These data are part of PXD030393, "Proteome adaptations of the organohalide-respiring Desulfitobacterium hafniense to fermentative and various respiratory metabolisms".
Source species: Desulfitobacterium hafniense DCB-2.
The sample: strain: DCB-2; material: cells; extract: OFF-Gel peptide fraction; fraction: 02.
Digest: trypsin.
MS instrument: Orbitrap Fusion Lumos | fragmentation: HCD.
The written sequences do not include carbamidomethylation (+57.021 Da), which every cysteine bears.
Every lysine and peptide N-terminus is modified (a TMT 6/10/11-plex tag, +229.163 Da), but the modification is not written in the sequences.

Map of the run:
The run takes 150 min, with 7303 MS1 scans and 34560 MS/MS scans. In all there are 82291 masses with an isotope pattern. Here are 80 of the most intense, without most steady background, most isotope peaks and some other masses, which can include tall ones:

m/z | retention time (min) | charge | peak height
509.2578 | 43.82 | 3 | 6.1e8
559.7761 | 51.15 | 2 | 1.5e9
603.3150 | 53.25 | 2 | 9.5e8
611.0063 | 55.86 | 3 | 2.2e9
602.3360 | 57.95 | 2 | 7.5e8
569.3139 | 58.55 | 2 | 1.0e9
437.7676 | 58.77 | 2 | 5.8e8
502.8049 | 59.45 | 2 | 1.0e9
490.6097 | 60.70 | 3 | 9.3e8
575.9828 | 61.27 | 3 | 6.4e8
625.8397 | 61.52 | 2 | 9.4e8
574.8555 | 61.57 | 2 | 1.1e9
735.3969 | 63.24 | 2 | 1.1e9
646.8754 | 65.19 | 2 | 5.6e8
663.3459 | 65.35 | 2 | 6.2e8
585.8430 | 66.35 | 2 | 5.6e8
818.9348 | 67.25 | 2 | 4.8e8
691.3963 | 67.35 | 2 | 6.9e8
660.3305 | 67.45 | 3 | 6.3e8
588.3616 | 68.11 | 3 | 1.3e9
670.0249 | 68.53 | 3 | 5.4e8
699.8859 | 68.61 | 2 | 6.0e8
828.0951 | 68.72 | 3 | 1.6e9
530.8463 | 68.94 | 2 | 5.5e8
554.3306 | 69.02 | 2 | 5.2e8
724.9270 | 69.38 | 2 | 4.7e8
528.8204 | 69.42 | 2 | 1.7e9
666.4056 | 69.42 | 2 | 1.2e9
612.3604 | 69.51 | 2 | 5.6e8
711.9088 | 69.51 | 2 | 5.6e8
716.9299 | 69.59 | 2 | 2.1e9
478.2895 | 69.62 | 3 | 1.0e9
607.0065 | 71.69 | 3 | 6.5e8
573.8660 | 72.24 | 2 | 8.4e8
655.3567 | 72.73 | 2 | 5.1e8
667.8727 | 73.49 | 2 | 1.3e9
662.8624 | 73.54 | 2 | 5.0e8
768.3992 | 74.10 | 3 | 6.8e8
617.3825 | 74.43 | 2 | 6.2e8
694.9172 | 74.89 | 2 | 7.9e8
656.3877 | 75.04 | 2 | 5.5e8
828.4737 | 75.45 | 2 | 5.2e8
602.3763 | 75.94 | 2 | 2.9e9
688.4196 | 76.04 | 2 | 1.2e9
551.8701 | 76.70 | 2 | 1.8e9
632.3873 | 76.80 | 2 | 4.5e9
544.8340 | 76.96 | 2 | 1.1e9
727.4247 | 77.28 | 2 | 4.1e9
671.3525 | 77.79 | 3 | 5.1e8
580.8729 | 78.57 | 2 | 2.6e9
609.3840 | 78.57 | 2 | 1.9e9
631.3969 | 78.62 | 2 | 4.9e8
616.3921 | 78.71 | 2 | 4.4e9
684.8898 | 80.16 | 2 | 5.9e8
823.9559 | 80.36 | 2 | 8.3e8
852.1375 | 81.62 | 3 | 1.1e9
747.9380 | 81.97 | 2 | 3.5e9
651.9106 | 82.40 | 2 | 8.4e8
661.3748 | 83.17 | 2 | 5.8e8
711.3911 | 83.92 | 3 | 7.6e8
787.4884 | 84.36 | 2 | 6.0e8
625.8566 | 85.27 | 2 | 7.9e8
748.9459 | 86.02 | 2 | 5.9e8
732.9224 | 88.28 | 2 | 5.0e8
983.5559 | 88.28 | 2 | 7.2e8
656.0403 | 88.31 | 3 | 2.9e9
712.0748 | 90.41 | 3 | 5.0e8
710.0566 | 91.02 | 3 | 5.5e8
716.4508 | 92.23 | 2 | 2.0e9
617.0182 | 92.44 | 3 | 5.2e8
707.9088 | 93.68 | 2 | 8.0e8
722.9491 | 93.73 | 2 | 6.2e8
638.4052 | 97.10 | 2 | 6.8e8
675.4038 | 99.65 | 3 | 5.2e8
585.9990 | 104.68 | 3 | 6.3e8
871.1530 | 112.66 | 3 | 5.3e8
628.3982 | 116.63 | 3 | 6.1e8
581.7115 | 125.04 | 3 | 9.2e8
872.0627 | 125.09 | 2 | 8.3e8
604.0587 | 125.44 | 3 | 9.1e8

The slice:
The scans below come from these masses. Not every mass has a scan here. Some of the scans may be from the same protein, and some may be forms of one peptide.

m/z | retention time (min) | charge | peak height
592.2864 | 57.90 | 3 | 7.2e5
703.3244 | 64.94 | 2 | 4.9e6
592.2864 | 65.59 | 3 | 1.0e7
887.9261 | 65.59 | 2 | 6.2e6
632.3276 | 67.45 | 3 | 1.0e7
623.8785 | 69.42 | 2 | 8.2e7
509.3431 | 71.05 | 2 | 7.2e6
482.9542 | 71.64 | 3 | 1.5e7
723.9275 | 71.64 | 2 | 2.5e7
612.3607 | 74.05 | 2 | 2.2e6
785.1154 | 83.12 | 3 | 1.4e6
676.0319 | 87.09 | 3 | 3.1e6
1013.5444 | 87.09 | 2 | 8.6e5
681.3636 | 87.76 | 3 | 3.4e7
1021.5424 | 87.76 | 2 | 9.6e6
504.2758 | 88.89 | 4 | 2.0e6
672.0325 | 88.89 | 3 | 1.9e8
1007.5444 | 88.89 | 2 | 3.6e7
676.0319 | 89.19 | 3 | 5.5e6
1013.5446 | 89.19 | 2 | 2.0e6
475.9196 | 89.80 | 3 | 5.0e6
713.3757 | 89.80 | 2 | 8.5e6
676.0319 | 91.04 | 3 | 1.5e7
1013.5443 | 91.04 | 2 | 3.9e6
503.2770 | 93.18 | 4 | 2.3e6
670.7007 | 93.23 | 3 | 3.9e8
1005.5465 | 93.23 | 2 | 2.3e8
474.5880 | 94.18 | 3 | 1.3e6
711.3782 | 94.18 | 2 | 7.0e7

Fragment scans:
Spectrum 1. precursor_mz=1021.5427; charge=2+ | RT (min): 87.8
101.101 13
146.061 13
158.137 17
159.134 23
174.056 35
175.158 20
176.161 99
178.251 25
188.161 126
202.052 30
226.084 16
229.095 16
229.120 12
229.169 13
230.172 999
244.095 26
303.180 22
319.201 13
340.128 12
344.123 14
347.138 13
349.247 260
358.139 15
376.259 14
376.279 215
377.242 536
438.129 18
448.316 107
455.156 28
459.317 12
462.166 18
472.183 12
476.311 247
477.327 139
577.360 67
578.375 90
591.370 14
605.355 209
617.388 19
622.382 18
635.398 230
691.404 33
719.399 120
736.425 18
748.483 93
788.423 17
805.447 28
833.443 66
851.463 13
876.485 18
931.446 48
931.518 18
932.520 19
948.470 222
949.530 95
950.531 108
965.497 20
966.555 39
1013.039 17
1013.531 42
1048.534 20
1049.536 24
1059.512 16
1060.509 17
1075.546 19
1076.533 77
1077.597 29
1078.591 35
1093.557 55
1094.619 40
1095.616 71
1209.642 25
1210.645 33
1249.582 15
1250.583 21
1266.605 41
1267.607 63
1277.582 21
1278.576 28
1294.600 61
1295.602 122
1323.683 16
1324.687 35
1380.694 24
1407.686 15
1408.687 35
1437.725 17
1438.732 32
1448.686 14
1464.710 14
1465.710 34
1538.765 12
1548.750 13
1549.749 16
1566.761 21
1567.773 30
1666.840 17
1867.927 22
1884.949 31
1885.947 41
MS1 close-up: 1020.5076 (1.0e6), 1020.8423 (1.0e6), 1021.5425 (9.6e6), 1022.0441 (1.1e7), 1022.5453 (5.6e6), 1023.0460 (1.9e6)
Top hit: FVENNDQW[Dioxidation]LGTTK
Probability: 0.90
Ions assigned: intact tag at 230.172 | b1 at 377.242 | a1 at 349.247 | b2 at 476.311 | y4 at 635.398 | b6 at 948.470 | y1 at 376.279 | b3 at 605.355 | y2 at 477.327 | b4 at 719.399 | y6-NH3 isotope at 950.531 | a2 at 448.316 | y6-NH3 at 949.530 | y5 at 748.483 | y3 at 578.375 | b7 at 1076.533 | a3 at 577.360 | b5 at 833.443 | a8 isotope at 1267.607 | b8 at 1294.600 | b6-NH3 at 931.446 | a8 at 1266.605 | y7 at 1094.619 | y6 at 966.555 | y7-NH3 isotope at 1078.591 | a4 at 691.404 | y8 isotope at 1210.645 | y11 isotope at 1567.773 | y7-NH3 at 1077.597 | b8-NH3 isotope at 1278.576 | a5 at 805.447 | EN internal at 244.095 | y8 at 1209.642 | a7 isotope at 1049.536 | b8-NH3 at 1277.582 | y11 at 1566.761 | a7 at 1048.534 | y4-H2O at 617.388 | DQW[Dioxidation] internal at 462.166 | y10 at 1437.725 | b7-NH3 isotope at 1060.509 | p-NH3++ at 1013.039 | y11-NH3 at 1549.749 | b7-NH3 at 1059.512 | y9 at 1323.683 | NN internal at 229.095 | EN-H2O internal at 226.084 | b9 at 1407.686 | ENN internal at 358.139 | b10 at 1464.710 | NND internal at 344.123 | y11-H2O at 1548.750 | QW[Dioxidation] internal at 347.138 | y2-H2O at 459.317 | NNDQ internal at 472.183 | ENN-H2O internal at 340.128 | VE internal at 229.120

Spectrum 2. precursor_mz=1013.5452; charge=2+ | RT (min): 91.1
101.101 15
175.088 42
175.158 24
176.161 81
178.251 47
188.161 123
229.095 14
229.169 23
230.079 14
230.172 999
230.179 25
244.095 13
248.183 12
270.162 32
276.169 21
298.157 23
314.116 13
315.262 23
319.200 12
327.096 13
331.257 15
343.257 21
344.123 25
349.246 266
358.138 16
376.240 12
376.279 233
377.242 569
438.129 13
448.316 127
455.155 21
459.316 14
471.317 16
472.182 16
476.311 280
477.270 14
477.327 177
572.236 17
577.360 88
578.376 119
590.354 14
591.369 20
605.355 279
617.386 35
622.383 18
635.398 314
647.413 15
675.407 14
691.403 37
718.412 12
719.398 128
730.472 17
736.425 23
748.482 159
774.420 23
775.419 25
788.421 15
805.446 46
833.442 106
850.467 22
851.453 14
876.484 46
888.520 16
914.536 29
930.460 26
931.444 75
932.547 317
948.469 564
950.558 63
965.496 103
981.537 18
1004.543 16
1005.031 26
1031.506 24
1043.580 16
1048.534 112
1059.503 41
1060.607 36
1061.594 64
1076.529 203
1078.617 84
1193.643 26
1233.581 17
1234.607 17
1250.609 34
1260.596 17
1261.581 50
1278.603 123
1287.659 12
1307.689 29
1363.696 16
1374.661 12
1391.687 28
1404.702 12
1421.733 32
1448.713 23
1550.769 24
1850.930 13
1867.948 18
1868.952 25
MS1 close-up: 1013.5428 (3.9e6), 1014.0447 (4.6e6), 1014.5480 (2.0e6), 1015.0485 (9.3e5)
Compared with scan 1, this peptide measures about 15.99 Da lighter. Recurring here: scan 1's b5, b6, b7, y1, y2, y3, y4 and y5. Moved by the same mass: scan 1's b8 to 1278.603, b9 to 1391.687, b10 to 1448.713, y6 to 950.558, y7 to 1078.617.
Top hit: FVENNDQW[Oxidation]LGTTK
Probability: 0.90
Ions assigned: intact tag at 230.172 | b1 at 377.242 | b6 at 948.469 | y6-H2O at 932.547 | y4 at 635.398 | b2 at 476.311 | b3 at 605.355 | a1 at 349.246 | y1 at 376.279 | b7 at 1076.529 | y2 at 477.327 | y5 at 748.482 | b4 at 719.398 | a2 at 448.316 | b8 at 1278.603 | y3 at 578.376 | a7 at 1048.534 | b5 at 833.442 | a3 at 577.360 | y7 at 1078.617 | b6-NH3 at 931.444 | y7-NH3 at 1061.594 | y6 at 950.558 | b8-NH3 at 1261.581 | a5 at 805.446 | b7-NH3 at 1059.503 | a4 at 691.403 | y7-H2O at 1060.607 | y4-H2O at 617.386 | a8 at 1250.609 | y10 at 1421.733 | y9 at 1307.689 | b9 at 1391.687 | b6-H2O at 930.460 | y8 at 1193.643 | p-NH3++ at 1005.031 | NND internal at 344.123 | y11 at 1550.769 | b10 at 1448.713 | y5-H2O at 730.472 | b8-H2O at 1260.596 | p-H2O++ at 1004.543 | a9 at 1363.696 | ENN internal at 358.138 | NNDQ internal at 472.182 | ND internal at 230.079 | NN internal at 229.095 | y2-H2O at 459.316 | EN internal at 244.095 | b9-NH3 at 1374.661 | y10-NH3 at 1404.702

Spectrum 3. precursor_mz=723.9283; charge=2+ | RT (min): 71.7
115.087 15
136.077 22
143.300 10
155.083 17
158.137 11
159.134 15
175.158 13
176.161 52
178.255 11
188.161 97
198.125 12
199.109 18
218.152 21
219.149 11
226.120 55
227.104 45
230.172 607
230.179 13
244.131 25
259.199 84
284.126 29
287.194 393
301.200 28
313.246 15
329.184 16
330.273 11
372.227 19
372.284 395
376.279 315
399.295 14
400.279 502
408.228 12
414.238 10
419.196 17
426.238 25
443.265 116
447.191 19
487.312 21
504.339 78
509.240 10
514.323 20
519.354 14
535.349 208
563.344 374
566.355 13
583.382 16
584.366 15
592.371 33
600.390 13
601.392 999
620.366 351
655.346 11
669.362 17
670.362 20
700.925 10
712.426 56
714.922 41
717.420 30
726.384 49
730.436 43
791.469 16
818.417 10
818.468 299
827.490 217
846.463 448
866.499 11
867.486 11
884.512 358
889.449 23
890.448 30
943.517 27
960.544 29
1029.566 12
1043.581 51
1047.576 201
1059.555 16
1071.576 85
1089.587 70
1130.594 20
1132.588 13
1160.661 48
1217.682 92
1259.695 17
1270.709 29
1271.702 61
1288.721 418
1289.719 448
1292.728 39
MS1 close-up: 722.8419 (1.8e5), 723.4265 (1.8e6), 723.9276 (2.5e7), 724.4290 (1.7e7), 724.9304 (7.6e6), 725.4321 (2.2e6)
Top hit: GLYGPEPQK
Probability: 0.99
Ions assigned: y3 at 601.392 | intact tag at 230.172 | b2 at 400.279 | b6 at 846.463 | a2 at 372.284 | b1 at 287.194 | b3 at 563.344 | y6 at 884.512 | b4 at 620.366 | y1 at 376.279 | a6 at 818.468 | y5 at 827.490 | a3 at 535.349 | y7 at 1047.576 | b8 at 1071.576 | a1 at 259.199 | y2 at 504.339 | y4-H2O at 712.426 | PQ internal at 226.120 | a8 at 1043.581 | y8 at 1160.661 | PE internal at 227.104 | y4 at 730.436 | p-H2O++ at 714.922 | a4 at 592.371 | b5 at 717.420 | GPE internal at 284.126 | b7 at 943.517 | imm(Y) at 136.077 | y2-NH3 at 487.312 | YGPE internal at 447.191 | PE-CO internal at 199.109 | GP internal at 155.083 | y3-H2O at 583.382 | y3-NH3 at 584.366 | PQ-CO internal at 198.125 | y7-H2O at 1029.566 | y6-H2O at 866.499 | y6-NH3 at 867.486

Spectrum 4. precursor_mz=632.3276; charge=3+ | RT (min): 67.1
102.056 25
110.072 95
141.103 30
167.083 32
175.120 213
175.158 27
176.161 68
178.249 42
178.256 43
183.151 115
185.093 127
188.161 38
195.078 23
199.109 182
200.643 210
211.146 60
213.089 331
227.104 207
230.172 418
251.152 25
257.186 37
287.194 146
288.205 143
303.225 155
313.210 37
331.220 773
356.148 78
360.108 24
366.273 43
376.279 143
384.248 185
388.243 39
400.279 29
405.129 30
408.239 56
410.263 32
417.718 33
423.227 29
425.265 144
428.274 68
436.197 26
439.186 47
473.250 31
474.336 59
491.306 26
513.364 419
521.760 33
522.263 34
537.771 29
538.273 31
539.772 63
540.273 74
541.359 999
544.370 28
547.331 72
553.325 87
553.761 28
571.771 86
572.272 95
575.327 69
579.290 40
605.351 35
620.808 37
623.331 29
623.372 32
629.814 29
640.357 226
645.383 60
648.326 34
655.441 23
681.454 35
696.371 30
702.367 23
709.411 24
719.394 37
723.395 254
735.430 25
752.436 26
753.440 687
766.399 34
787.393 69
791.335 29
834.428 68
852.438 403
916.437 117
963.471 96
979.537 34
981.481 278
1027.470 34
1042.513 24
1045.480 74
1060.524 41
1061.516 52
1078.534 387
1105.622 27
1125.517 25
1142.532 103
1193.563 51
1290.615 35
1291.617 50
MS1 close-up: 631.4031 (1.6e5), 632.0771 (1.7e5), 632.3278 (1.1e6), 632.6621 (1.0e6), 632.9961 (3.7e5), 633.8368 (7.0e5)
Top hit: TPIPDPEQ[Deamidated]M[Oxidation]SQHIR
Probability: 0.99
Ions assigned: b3 at 541.359 | b1 at 331.220 | b5 at 753.440 | a3 at 513.364 | intact tag at 230.172 | y7-CH4SO at 852.438 | y9-CH4SO at 1078.534 | PD internal at 213.089 | y8-CH4SO at 981.481 | y6-CH4SO at 723.395 | y5 at 640.357 | y1 at 175.120 | PE internal at 227.104 | PE-CO internal at 199.109 | a1 at 303.225 | y3 at 425.265 | y2 at 288.205 | PD-CO internal at 185.093 | y7 at 916.437 | PI-CO internal at 183.151 | y9 at 1142.532 | y9++ isotope at 572.272 | imm(H) at 110.072 | y4 at 553.325 | y9++ at 571.771 | PEQ[Deamidated] internal at 356.148 | y8 at 1045.480 | y9-CH4SO++ isotope at 540.273 | y6 at 787.393 | b2 at 428.274 | y9-CH4SO++ at 539.772 | PI internal at 211.146 | y3-NH3 at 408.239 | y10-CH4SO at 1193.563 | y11-CH4SO isotope at 1291.617 | PDPE internal at 439.186 | y11-CH4SO at 1290.615 | b7 at 979.537 | y8-H2O at 1027.470 | b2-H2O at 410.263 | PIPD internal at 423.227 | a2 at 400.279 | y5-NH3 at 623.331 | b5-H2O at 735.430 | y9-NH3 at 1125.517 | HI internal at 251.152 | imm(E) at 102.056

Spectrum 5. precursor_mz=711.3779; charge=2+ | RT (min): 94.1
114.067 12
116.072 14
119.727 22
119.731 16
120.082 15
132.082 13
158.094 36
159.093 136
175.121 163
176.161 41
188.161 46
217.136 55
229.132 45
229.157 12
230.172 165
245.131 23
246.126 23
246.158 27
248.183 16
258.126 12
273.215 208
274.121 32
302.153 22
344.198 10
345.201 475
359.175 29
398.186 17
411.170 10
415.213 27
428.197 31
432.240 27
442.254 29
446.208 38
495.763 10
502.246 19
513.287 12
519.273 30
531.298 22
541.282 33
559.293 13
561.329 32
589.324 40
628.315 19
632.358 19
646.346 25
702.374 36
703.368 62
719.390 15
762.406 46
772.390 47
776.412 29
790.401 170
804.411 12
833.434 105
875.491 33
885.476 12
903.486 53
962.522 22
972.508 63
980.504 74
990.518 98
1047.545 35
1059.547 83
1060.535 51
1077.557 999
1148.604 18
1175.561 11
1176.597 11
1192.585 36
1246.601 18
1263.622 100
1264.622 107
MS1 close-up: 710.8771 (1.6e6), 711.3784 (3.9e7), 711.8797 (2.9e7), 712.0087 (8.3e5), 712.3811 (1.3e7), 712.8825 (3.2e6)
Top hit: DPFGGSISWAR
Probability: 0.99
Ions assigned: y10 at 1077.557 | b1 at 345.201 | b6 at 790.401 | intact tag at 230.172 | y1 at 175.121 | imm(W) at 159.093 | y8 at 833.434 | b8 at 990.518 | y10-H2O at 1059.547 | y9 at 980.504 | b8-H2O at 972.508 | b5 at 703.368 | PF-CO internal at 217.136 | b7 at 903.486 | y10-NH3 at 1060.535 | b6-H2O at 772.390 | a6 at 762.406 | y2-NH3 at 229.132 | b3 at 589.324 | PFGGS internal at 446.208 | p-H2O++ at 702.374 | y1-NH3 at 158.094 | a7 at 875.491 | SW internal at 274.121 | a3 at 561.329 | y4 at 519.273 | PFGG internal at 359.175 | b2 at 442.254 | y7 at 776.412 | y3-NH3 at 415.213 | y2 at 246.158 | y3 at 432.240 | b4 at 646.346 | PF internal at 245.131 | SW-CO internal at 246.126 | PFG internal at 302.153 | a8 at 962.522 | y5 at 632.358 | y4-NH3 at 502.246 | a9 at 1148.604 | y6 at 719.390 | imm(F) at 120.082 | PFGGSI internal at 559.293 | WA internal at 258.126 | b7-H2O at 885.476 | b9 at 1176.597

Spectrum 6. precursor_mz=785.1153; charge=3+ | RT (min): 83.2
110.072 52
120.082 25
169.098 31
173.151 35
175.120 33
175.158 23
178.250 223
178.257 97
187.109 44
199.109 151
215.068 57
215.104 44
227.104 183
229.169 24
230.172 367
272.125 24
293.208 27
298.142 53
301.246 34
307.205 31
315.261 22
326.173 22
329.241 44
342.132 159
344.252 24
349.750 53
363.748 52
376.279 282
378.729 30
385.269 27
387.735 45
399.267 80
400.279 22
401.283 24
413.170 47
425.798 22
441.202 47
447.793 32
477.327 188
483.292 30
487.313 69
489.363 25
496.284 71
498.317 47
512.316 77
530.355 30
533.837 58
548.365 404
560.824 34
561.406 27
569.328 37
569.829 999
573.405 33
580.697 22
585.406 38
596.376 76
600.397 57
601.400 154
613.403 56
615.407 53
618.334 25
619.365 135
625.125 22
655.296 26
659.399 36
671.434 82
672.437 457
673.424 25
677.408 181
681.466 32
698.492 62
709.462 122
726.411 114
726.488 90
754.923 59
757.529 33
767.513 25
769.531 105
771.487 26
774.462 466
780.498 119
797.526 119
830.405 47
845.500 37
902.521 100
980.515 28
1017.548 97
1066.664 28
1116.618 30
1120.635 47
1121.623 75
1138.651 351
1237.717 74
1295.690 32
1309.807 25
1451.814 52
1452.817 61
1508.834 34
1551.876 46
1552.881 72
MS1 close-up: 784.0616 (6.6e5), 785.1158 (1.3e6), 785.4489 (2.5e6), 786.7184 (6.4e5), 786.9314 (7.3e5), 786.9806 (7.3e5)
Top hit: RNLIAPEDVVDGAPEATK
Probability: 0.99
Ions assigned: b8++ at 569.829 | y5 at 774.462 | y3 at 548.365 | intact tag at 230.172 | b8 at 1138.651 | y1 at 376.279 | y2 at 477.327 | PE internal at 227.104 | y4 at 677.408 | PED internal at 342.132 | PE-CO internal at 199.109 | b9++ at 619.365 | b4-NH3 at 709.462 | b5-NH3 at 780.498 | b5 at 797.526 | b11++ at 726.411 | a5 at 769.531 | y7 at 902.521 | y8 at 1017.548 | b4 at 726.488 | b5++ at 399.267 | b7++ at 512.316 | b3-NH3 at 596.376 | b8-NH3 at 1121.623 | b9 at 1237.717 | a4 at 698.492 | b11 isotope at 1452.817 | b12++ at 754.923 | b3 at 613.403 | APE internal at 298.142 | b4++ at 363.748 | b11 at 1451.814 | PEDV internal at 441.202 | b8-H2O at 1120.635 | APED internal at 413.170 | y5++ at 387.735 | DV internal at 215.104 | DV-CO internal at 187.109 | a3 at 585.406 | y6 at 845.500 | y4-H2O at 659.399 | b8-H2O++ at 560.824 | b12 at 1508.834 | b6++ at 447.793 | AP internal at 169.098 | b3++ at 307.205 | b2-NH3 at 483.292 | y5-H2O++ at 378.729 | y9 at 1116.618 | y3-H2O at 530.355 | PEDVVD internal at 655.296 | VDG internal at 272.125

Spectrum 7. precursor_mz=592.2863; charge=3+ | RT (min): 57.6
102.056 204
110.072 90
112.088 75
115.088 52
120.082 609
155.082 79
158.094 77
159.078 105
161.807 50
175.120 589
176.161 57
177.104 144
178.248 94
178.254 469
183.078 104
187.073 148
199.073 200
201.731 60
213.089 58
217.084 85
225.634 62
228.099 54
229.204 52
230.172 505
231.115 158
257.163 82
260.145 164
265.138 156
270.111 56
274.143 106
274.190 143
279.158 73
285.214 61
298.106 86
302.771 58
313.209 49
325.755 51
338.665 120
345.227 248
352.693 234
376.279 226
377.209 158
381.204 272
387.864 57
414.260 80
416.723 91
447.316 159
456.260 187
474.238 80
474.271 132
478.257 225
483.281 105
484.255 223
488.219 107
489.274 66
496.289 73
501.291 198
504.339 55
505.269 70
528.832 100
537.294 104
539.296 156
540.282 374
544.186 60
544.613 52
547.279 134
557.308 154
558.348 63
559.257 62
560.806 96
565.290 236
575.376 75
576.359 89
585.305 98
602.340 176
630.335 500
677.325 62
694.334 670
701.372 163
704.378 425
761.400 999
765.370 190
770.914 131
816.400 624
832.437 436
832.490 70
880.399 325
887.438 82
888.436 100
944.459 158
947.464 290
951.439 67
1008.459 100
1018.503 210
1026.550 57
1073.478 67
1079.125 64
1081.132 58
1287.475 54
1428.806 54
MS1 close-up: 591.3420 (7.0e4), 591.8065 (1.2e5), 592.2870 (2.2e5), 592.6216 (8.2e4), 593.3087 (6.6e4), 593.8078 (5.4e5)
Top hit: M[Oxidation]TSEADAGFM[Oxidation]QAVR
Probability: 0.99
Ions assigned: b4 at 694.334 | b6-CH4SO at 816.400 | imm(F) at 120.082 | y1 at 175.120 | intact tag at 230.172 | b4-CH4SO at 630.335 | b6 at 880.399 | y3 at 345.227 | b3 at 565.290 | b2 at 478.257 | imm(E) at 102.056 | b3-CH4SO at 501.291 | b5 at 765.370 | y4-NH3 at 456.260 | b5-CH4SO at 701.372 | b8-CH4SO at 944.459 | b1 at 377.209 | y2 at 274.190 | b3-H2O at 547.279 | a3 at 537.294 | b8 at 1008.459 | b7-CH4SO at 887.438 | y2-NH3 at 257.163 | b2-CH4SO at 414.260 | y1-NH3 at 158.094 | imm(R-NH3) at 112.088 | b7 at 951.439

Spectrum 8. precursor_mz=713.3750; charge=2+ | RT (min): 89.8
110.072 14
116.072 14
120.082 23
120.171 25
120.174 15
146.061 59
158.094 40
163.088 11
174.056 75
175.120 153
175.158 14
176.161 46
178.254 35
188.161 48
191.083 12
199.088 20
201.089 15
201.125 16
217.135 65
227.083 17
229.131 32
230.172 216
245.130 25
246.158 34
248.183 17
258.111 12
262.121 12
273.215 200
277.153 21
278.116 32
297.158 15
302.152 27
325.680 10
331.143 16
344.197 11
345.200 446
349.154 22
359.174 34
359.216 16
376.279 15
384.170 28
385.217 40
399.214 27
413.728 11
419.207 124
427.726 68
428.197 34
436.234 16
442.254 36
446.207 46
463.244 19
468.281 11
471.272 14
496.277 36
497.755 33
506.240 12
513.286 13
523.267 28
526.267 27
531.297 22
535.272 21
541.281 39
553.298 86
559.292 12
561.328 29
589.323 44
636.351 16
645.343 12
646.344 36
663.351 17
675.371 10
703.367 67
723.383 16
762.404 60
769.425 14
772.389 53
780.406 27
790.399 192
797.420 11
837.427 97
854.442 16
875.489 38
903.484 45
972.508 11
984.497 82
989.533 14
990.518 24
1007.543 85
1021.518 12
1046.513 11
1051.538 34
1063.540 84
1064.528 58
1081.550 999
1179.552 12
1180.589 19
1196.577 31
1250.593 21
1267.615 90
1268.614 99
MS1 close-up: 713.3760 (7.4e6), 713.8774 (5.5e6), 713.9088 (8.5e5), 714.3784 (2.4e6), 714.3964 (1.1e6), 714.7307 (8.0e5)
Compared with scan 5, this peptide measures about 3.99 Da heavier. Shared peaks include that scan's b3, b4, b5, b6, b7, b8, y1 and y2. Moved by the same mass: scan 5's b9 to 1180.589, y3 to 436.234, y4 to 523.267, y5 to 636.351, y6 to 723.383.
Top hit: DPFGGSISW[Trp->Kynurenin]AR
Probability: 0.90
Ions assigned: y10 at 1081.550 | b1 at 345.200 | intact tag at 230.172 | b6 at 790.399 | y1 at 175.120 | y3-NH3 at 419.207 | y8 at 837.427 | y10-H2O at 1063.540 | y9 at 984.497 | b5 at 703.367 | PF-CO internal at 217.135 | a6 at 762.404 | y10-NH3 at 1064.528 | b6-H2O at 772.389 | PFGGS internal at 446.207 | b7 at 903.484 | b3 at 589.323 | y1-NH3 at 158.094 | y10++ at 541.281 | a7 at 875.489 | b2 at 442.254 | b4 at 646.344 | PFGG internal at 359.174 | y2 at 246.158 | SW[Trp->Kynurenin] internal at 278.116 | y2-NH3 at 229.131 | a3 at 561.328 | y4 at 523.267 | PFG internal at 302.152 | y7 at 780.406 | PF internal at 245.130 | b8 at 990.518 | imm(F) at 120.082 | SW[Trp->Kynurenin]A internal at 349.154 | b9 at 1180.589 | y3 at 436.234 | y5 at 636.351 | SW[Trp->Kynurenin]A-H2O internal at 331.143 | y6 at 723.383 | SI internal at 201.125 | W[Trp->Kynurenin]A internal at 262.121 | y4-NH3 at 506.240 | PFGGSI internal at 559.292 | b8-H2O at 972.508 | a5 at 675.371

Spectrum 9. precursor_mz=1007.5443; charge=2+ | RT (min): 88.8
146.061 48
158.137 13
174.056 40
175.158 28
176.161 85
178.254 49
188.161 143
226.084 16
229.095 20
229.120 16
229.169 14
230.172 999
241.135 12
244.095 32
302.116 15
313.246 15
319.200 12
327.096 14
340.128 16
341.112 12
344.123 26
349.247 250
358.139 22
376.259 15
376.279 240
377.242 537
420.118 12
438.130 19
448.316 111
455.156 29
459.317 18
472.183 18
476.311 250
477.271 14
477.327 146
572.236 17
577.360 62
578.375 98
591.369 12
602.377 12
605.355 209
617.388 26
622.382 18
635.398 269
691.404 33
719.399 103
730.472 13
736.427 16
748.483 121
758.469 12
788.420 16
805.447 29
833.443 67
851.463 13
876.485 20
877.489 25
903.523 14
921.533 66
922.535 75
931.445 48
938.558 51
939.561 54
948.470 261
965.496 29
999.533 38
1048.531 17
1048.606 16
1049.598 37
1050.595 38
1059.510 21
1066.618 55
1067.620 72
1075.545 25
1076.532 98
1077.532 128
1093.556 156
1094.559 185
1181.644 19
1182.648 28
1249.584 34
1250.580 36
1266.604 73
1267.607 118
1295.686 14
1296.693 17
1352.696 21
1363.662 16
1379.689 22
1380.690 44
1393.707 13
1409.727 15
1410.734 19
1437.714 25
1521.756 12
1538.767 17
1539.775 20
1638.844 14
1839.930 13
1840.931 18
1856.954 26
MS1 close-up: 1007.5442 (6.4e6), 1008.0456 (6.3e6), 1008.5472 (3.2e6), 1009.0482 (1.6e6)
Compared with scan 2, this peptide measures about 12.00 Da lighter. Shared peaks include scan 2's b5, b6, b7, y1, y2, y3, y4 and y5. Shifted by that mass: that scan's b8 to 1266.604, b9 to 1379.689, y6 to 938.558, y7 to 1066.618, y8 to 1181.644.
Top hit: FVENNDQW[Trp->Kynurenin]LGTTK
Probability: 0.90
Ions assigned: intact tag at 230.172 | b1 at 377.242 | y4 at 635.398 | b6 at 948.470 | b2 at 476.311 | a1 at 349.247 | y1 at 376.279 | b3 at 605.355 | y2 at 477.327 | b7 isotope at 1077.532 | y5 at 748.483 | a2 at 448.316 | b4 at 719.399 | b7 at 1076.532 | y3 at 578.375 | y6-NH3 isotope at 922.535 | b8 at 1266.604 | y7 isotope at 1067.620 | b5 at 833.443 | y6-NH3 at 921.533 | a3 at 577.360 | y7 at 1066.618 | y6 isotope at 939.561 | y6 at 938.558 | b6-NH3 at 931.445 | y7-NH3 isotope at 1050.595 | y7-NH3 at 1049.598 | b8-NH3 isotope at 1250.580 | b8-NH3 at 1249.584 | a4 at 691.404 | EN internal at 244.095 | a5 at 805.447 | y4-H2O at 617.388 | NND internal at 344.123 | ENN internal at 358.139 | b9 at 1379.689 | b7-NH3 at 1059.510 | y11 isotope at 1539.775 | NN internal at 229.095 | y10 isotope at 1410.734 | y8 at 1181.644 | NNDQ internal at 472.183 | y2-H2O at 459.317 | a7 at 1048.531 | y11 at 1538.767 | y9 isotope at 1296.693 | EN-H2O internal at 226.084 | VE internal at 229.120 | y7-H2O at 1048.606 | ENN-H2O internal at 340.128 | y10 at 1409.727 | y9 at 1295.686 | y5-H2O at 730.472 | y11-NH3 at 1521.756

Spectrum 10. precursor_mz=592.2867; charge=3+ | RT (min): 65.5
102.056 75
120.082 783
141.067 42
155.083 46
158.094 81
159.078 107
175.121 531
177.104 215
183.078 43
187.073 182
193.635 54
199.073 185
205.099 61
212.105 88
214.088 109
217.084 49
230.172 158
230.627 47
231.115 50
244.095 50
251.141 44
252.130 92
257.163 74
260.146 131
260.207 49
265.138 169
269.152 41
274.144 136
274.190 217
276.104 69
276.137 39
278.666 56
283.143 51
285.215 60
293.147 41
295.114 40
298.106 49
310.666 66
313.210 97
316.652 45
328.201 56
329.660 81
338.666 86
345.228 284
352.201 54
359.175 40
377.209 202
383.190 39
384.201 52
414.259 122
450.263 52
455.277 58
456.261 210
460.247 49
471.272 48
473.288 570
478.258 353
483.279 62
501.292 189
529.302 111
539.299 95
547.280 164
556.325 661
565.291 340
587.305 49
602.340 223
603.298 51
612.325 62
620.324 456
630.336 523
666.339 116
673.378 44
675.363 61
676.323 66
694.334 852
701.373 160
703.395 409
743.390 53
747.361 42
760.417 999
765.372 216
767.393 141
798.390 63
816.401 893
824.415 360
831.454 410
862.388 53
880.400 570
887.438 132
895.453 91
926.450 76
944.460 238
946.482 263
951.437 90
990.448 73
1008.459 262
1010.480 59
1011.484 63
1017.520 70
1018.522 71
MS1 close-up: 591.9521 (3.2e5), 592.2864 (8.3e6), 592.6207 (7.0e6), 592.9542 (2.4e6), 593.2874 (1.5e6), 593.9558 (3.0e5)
The same precursor as scan 7, but 8 min later. Shared peaks include scan 7's b4, b5, b6, b7, b8, y1, y2 and y3.
Top hit: M[Oxidation]TSEADAGFM[Oxidation]QAVR
Probability: 0.99
Ions assigned: y7-CH4SO at 760.417 | b6-CH4SO at 816.401 | b4 at 694.334 | imm(F) at 120.082 | y5-CH4SO at 556.325 | y4 at 473.288 | b6 at 880.400 | y1 at 175.121 | b4-CH4SO at 630.336 | y5 at 620.324 | y8-CH4SO at 831.454 | y6-CH4SO at 703.395 | y7 at 824.415 | b2 at 478.258 | b3 at 565.291 | y3 at 345.228 | y9-CH4SO at 946.482 | b8 at 1008.459 | b8-CH4SO at 944.460 | y2 at 274.190 | b5 at 765.372 | GF-CO internal at 177.104 | y4-NH3 at 456.261 | b1 at 377.209 | b3-CH4SO at 501.292 | SE-H2O internal at 199.073 | AD internal at 187.073 | b3-H2O at 547.280 | b5-CH4SO at 701.373 | intact tag at 230.172 | y6 at 767.393 | b7-CH4SO at 887.438 | b2-CH4SO at 414.259 | a4 at 666.339 | AD-CO internal at 159.078 | y8 at 895.453 | b7 at 951.437 | y1-NH3 at 158.094 | imm(E) at 102.056 | y2-NH3 at 257.163 | b8-H2O at 990.448 | y10-CH4SO isotope at 1018.522 | y10-CH4SO at 1017.520 | M[Oxidation]Q internal at 276.104 | b4-H2O at 676.323 | y5++ at 310.666 | y9 isotope at 1011.484 | GF internal at 205.099 | y9 at 1010.480 | y4-H2O at 455.277 | y5-CH4SO++ at 278.666 | y3-NH3 at 328.201 | y6-CH4SO++ at 352.201 | b6-H2O at 862.388 | a2 at 450.263 | y6++ at 384.201 | y5-NH3 at 603.298 | DAG internal at 244.095 | b2-H2O at 460.247 | SE internal at 217.084 | b5-H2O at 747.361 | FM[Oxidation] internal at 295.114 | AGF internal at 276.137

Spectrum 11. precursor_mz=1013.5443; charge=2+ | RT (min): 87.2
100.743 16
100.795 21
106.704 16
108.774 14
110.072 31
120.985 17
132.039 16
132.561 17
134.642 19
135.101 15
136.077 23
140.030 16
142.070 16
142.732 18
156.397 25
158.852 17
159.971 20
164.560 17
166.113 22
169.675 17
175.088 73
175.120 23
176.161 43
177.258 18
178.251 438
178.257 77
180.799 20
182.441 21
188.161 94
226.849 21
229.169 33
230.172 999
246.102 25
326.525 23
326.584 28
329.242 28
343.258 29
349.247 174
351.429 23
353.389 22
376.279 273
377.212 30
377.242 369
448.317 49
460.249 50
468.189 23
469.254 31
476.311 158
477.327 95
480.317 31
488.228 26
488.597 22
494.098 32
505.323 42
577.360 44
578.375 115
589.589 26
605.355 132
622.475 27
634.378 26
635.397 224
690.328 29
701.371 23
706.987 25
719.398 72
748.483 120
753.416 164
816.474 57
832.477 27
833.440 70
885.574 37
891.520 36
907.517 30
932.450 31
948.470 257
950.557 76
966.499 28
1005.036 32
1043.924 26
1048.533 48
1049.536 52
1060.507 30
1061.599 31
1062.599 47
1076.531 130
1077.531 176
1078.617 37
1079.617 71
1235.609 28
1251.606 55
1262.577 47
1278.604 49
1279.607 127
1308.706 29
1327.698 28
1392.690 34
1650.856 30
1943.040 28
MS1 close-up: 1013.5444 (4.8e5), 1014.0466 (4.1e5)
The same precursor as scan 2, but 4 min earlier. The peaks in common include scan 2's b8, y1, y2, y3, y4, y5, y6 and y7.
Top hit: FVENNDQW[Oxidation]LGTTK
Probability: 0.90
Ions assigned: intact tag at 230.172 | b1 at 377.242 | y1 at 376.279 | b6 at 948.470 | y4 at 635.397 | a1 at 349.247 | b2 at 476.311 | b3 at 605.355 | b7 at 1076.531 | y5 at 748.483 | y3 at 578.375 | y2 at 477.327 | y6 at 950.557 | b4 at 719.398 | b5 at 833.440 | a7 isotope at 1049.536 | a2 at 448.317 | b8 at 1278.604 | a7 at 1048.533 | a3 at 577.360 | y7 at 1078.617 | p-NH3++ at 1005.036 | y7-NH3 at 1061.599

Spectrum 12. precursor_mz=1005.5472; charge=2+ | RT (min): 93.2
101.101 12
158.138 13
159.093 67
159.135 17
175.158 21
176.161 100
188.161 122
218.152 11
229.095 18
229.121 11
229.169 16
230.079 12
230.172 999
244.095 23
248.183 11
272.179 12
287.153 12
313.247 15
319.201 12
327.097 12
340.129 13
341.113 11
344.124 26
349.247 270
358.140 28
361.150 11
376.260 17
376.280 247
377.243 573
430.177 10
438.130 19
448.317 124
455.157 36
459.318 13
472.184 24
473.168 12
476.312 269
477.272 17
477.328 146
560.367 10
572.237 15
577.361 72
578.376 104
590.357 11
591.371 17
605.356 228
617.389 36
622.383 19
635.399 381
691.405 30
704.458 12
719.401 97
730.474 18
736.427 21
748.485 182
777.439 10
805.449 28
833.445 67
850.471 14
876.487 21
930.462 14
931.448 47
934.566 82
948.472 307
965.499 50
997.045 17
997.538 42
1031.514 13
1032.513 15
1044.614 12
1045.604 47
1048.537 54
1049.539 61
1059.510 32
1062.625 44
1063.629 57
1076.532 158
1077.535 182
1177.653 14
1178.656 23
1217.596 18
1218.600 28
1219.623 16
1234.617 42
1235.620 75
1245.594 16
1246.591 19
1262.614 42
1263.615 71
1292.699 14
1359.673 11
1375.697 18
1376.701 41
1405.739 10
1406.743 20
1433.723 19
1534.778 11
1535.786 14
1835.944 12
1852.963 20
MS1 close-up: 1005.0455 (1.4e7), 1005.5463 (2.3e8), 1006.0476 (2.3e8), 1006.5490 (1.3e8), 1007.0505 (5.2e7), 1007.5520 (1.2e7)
Relative to scan 9, the neutral mass is about 3.99 Da lighter. Recurring here: scan 9's b5, b6, b7, y1, y2, y3, y4 and y5. Moved by the same mass: scan 9's b8 to 1262.614, b9 to 1375.697, y6 to 934.566, y7 to 1062.625, y8 to 1177.653.
Top hit: FVENNDQWLGTTK
Probability: 0.99
Ions assigned: intact tag at 230.172 | b1 at 377.243 | y4 at 635.399 | b6 at 948.472 | a1 at 349.247 | b2 at 476.312 | y1 at 376.280 | b3 at 605.356 | b7 isotope at 1077.535 | y5 at 748.485 | b7 at 1076.532 | y2 at 477.328 | a2 at 448.317 | y3 at 578.376 | b4 at 719.401 | y6 at 934.566 | a3 at 577.361 | b5 at 833.445 | imm(W) at 159.093 | a7 isotope at 1049.539 | y7 isotope at 1063.629 | a7 at 1048.537 | y7-NH3 at 1045.604 | b6-NH3 at 931.448 | y7 at 1062.625 | a8 at 1234.617 | b8 at 1262.614 | y4-H2O at 617.389 | b7-NH3 at 1059.510 | a4 at 691.405 | a5 at 805.449 | ENN internal at 358.140 | NND internal at 344.124 | NNDQ internal at 472.184 | EN internal at 244.095 | b8-NH3 isotope at 1246.591 | b9 at 1375.697 | NN internal at 229.095 | y5-H2O at 730.474 | p-NH3++ at 997.045 | b8-NH3 at 1245.594 | y8 at 1177.653 | y11 isotope at 1535.786 | b6-H2O at 930.462 | ENN-H2O internal at 340.129 | y2-H2O at 459.318 | ENND internal at 473.168 | y7-H2O at 1044.614 | ND internal at 230.079 | y11 at 1534.778 | VE internal at 229.121 | y10 at 1405.739 | y3-H2O at 560.367 | DQW internal at 430.177

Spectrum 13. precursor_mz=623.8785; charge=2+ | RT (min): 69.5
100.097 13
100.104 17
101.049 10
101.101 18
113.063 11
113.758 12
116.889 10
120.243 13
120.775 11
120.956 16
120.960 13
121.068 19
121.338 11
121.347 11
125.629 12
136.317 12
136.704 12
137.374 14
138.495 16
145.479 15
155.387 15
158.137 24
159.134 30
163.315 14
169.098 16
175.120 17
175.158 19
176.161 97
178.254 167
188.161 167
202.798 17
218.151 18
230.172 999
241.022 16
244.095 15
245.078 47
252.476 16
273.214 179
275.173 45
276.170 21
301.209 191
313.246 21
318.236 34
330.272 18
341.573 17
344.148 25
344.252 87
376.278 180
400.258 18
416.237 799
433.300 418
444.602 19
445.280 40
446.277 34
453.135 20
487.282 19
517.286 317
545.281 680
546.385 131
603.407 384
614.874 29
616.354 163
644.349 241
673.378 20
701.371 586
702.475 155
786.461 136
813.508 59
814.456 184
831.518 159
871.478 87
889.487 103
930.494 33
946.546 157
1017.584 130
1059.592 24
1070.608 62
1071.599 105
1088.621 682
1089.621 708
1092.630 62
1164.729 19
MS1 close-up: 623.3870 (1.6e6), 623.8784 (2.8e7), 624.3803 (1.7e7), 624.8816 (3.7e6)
Top hit: ADEVGIGK
Probability: 0.99
Ions assigned: intact tag at 230.172 | b2 at 416.237 | b3 at 545.281 | b5 at 701.371 | y2 at 433.300 | y4 at 603.407 | a3 at 517.286 | b4 at 644.349 | b1 at 301.209 | b6 at 814.456 | y1 at 376.278 | a1 at 273.214 | a4 at 616.354 | y6 at 831.518 | y7 at 946.546 | y5 at 702.475 | a6 at 786.461 | y3 at 546.385 | b7 at 871.478 | y6-H2O at 813.508 | DE internal at 245.078 | p-H2O++ at 614.874 | DEV internal at 344.148 | a5 at 673.378

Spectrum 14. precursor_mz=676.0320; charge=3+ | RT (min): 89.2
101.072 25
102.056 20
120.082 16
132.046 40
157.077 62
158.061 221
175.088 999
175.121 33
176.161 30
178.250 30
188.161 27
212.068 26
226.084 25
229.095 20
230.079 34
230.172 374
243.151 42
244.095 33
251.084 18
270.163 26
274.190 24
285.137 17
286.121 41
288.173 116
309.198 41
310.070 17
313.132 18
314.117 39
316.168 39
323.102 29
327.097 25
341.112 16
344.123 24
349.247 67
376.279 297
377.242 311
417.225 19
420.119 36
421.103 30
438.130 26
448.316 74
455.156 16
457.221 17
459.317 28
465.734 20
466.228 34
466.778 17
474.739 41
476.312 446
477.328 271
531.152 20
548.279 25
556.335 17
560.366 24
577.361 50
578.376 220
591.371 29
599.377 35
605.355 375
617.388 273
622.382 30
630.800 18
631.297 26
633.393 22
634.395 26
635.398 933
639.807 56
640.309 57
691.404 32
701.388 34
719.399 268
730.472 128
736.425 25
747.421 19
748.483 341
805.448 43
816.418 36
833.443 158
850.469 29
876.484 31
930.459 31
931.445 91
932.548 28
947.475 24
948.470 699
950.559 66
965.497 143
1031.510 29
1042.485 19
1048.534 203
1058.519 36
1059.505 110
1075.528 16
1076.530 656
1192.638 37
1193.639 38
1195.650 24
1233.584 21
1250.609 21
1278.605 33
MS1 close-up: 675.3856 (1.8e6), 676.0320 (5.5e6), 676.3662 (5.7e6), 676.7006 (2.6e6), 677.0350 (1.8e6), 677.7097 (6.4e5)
Same neutral mass as scan 11, in a different charge state, but 2 min later. Recurring here: that scan's b7, b8, y1, y2, y3, y4, y5 and y6.
Top hit: FVENNDQW[Oxidation]LGTTK
Probability: 0.90
Ions assigned: y4 at 635.398 | b6 at 948.470 | b7 at 1076.530 | b2 at 476.312 | b3 at 605.355 | intact tag at 230.172 | y5 at 748.483 | b1 at 377.242 | y1 at 376.279 | y4-H2O at 617.388 | y2 at 477.328 | b4 at 719.399 | y3 at 578.376 | a7 at 1048.534 | b5 at 833.443 | y5-H2O at 730.472 | W[Oxidation]L-CO internal at 288.173 | b7-NH3 at 1059.505 | b6-NH3 at 931.445 | a2 at 448.316 | a1 at 349.247 | y6 at 950.559 | a3 at 577.361 | a5 at 805.448 | y4-H2O++ at 309.198 | W[Oxidation]L internal at 316.168 | y8 at 1193.639 | b7-H2O at 1058.519 | b5-NH3 at 816.418 | b4-H2O at 701.388 | ND internal at 230.079 | b8 at 1278.605 | EN internal at 244.095 | a4 at 691.404 | b6-H2O at 930.459 | y6-H2O at 932.548 | y2-H2O at 459.317 | imm(Q) at 101.072 | EN-H2O internal at 226.084 | y3-H2O at 560.366 | NND internal at 344.123 | a8 at 1250.609 | imm(E) at 102.056 | NN internal at 229.095 | y6-H2O++ at 466.778 | imm(F) at 120.082

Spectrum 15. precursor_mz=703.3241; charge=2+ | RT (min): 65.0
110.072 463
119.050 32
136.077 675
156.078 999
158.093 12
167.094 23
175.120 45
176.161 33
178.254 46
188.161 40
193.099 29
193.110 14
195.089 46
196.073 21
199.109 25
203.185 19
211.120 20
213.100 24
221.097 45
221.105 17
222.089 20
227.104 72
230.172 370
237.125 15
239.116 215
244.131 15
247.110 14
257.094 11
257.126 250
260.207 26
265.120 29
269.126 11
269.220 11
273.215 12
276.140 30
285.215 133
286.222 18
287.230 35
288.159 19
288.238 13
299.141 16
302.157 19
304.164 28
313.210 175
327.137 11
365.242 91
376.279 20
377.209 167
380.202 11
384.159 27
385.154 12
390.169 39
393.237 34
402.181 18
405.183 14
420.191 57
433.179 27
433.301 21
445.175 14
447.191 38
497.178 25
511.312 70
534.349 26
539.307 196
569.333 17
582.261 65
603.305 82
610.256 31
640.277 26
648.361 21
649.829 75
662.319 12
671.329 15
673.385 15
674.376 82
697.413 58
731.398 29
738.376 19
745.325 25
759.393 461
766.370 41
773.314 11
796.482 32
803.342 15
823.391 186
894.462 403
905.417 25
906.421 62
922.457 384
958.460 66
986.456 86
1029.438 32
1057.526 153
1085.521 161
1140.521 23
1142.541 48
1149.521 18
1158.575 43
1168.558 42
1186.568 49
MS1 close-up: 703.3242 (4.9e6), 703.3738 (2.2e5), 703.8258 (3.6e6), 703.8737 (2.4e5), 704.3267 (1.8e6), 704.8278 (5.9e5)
Top hit: M[Oxidation]PEYGYYTH
Probability: 0.99
Ions assigned: y1 at 156.078 | imm(Y) at 136.077 | imm(H) at 110.072 | b5-CH4SO at 759.393 | b6-CH4SO at 922.457 | intact tag at 230.172 | y2 at 257.126 | y2-H2O at 239.116 | b3-CH4SO at 539.307 | b5 at 823.391 | b1 at 377.209 | b7-CH4SO at 1085.521 | b6 at 986.456 | b3 at 603.305 | PE internal at 227.104 | a6 at 958.460 | y3 at 420.191 | b8-CH4SO at 1186.568 | b4 at 766.370 | PEY internal at 390.169 | PEYG internal at 447.191 | y8 at 1029.438 | PEYGY internal at 610.256 | YT internal at 265.120 | YGY internal at 384.159 | y5 at 640.277 | PE-CO internal at 199.109 | a4 at 738.376 | y3-H2O at 402.181 | b7 at 1149.521 | YY-CO internal at 299.141 | y6 at 803.342 | YT-CO internal at 237.125 | YT-H2O internal at 247.110 | PEYGYY internal at 773.314 | YY internal at 327.137

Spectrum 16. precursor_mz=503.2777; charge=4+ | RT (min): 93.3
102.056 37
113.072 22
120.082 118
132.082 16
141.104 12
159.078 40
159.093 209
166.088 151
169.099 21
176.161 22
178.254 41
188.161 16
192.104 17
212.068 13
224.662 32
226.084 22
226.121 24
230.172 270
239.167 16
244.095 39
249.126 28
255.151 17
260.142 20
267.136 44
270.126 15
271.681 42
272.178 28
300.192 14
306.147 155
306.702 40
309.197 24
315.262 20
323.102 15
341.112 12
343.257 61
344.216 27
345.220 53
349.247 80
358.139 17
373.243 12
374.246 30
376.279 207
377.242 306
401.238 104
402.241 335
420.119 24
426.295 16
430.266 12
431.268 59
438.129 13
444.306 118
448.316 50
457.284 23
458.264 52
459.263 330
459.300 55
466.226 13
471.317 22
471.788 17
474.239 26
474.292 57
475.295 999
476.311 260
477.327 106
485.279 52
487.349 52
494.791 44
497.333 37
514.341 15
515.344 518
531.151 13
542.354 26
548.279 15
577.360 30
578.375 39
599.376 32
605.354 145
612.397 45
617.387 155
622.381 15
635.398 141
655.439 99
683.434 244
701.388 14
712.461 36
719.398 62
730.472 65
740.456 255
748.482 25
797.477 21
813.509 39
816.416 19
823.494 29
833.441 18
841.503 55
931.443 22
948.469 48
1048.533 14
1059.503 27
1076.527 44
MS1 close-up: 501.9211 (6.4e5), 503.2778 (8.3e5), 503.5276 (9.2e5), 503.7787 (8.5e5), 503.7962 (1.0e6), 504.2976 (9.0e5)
The same neutral mass as scan 12, in a different charge state and at about the same time. The peaks in common include scan 12's b5, b6, b7, y1, y2, y3, y4 and y5.
Top hit: FVENNDQWLGTTK
Probability: 0.99
Ions assigned: b1 at 377.242 | intact tag at 230.172 | b2 at 476.311 | imm(W) at 159.093 | y1 at 376.279 | y4-H2O at 617.387 | b3 at 605.354 | y4 at 635.398 | imm(F) at 120.082 | y2 at 477.327 | a1 at 349.247 | y5-H2O at 730.472 | b4 at 719.398 | a2 at 448.316 | b6 at 948.469 | b7 at 1076.527 | y3 at 578.375 | imm(E) at 102.056 | a3 at 577.360 | b7-NH3 at 1059.503 | y5 at 748.482 | y4-H2O++ at 309.197 | b6-NH3 at 931.443 | b5-NH3 at 816.416 | b5 at 833.441 | ENN internal at 358.139 | y2++ at 239.167 | a7 at 1048.533 | b4-H2O at 701.388

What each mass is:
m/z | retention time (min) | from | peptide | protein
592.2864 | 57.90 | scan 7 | M[Oxidation]TSEADAGFM[Oxidation]QAVR | cprA
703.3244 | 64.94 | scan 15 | M[Oxidation]PEYGYYTH | cprA
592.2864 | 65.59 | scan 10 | M[Oxidation]TSEADAGFM[Oxidation]QAVR | cprA
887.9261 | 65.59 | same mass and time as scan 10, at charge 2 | M[Oxidation]TSEADAGFM[Oxidation]QAVR | cprA
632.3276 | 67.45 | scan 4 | TPIPDPEQ[Deamidated]M[Oxidation]SQHIR | cprA
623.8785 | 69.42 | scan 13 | ADEVGIGK | cprA
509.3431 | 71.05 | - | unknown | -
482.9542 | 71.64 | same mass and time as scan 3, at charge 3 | GLYGPEPQK | cprA
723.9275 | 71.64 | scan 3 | GLYGPEPQK | cprA
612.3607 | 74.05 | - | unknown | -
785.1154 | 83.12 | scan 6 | RNLIAPEDVVDGAPEATK | cprA
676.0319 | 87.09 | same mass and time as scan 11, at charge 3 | FVENNDQW[Oxidation]LGTTK | cprA
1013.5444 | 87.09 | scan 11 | FVENNDQW[Oxidation]LGTTK | cprA
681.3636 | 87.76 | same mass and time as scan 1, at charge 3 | FVENNDQW[Dioxidation]LGTTK | cprA
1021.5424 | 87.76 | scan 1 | FVENNDQW[Dioxidation]LGTTK | cprA
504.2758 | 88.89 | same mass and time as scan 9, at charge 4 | FVENNDQW[Trp->Kynurenin]LGTTK | cprA
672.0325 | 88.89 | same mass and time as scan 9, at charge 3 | FVENNDQW[Trp->Kynurenin]LGTTK | cprA
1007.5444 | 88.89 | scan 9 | FVENNDQW[Trp->Kynurenin]LGTTK | cprA
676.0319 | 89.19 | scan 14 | FVENNDQW[Oxidation]LGTTK | cprA
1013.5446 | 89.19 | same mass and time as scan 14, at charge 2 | FVENNDQW[Oxidation]LGTTK | cprA
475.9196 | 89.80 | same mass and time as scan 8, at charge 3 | DPFGGSISW[Trp->Kynurenin]AR | cprA
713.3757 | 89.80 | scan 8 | DPFGGSISW[Trp->Kynurenin]AR | cprA
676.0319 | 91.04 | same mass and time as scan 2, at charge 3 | FVENNDQW[Oxidation]LGTTK | cprA
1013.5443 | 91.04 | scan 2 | FVENNDQW[Oxidation]LGTTK | cprA
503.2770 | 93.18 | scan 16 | FVENNDQWLGTTK | cprA
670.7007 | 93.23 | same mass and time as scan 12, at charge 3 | FVENNDQWLGTTK | cprA
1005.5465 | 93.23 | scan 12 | FVENNDQWLGTTK | cprA
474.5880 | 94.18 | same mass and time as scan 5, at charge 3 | DPFGGSISWAR | cprA
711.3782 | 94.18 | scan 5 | DPFGGSISWAR | cprA

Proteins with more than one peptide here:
- Scans 1, 2, 3, 4, 5, 6, 7, 8, 9, 10, 11, 12, 13, 14, 15 and 16: 8 peptides of 3-chloro-4-hydroxyphenylacetate reductive dehalogenase (cprA, P81594). These scans cover residues 72-84, 91-113, 122-163 and 171-187 of its 445 residues.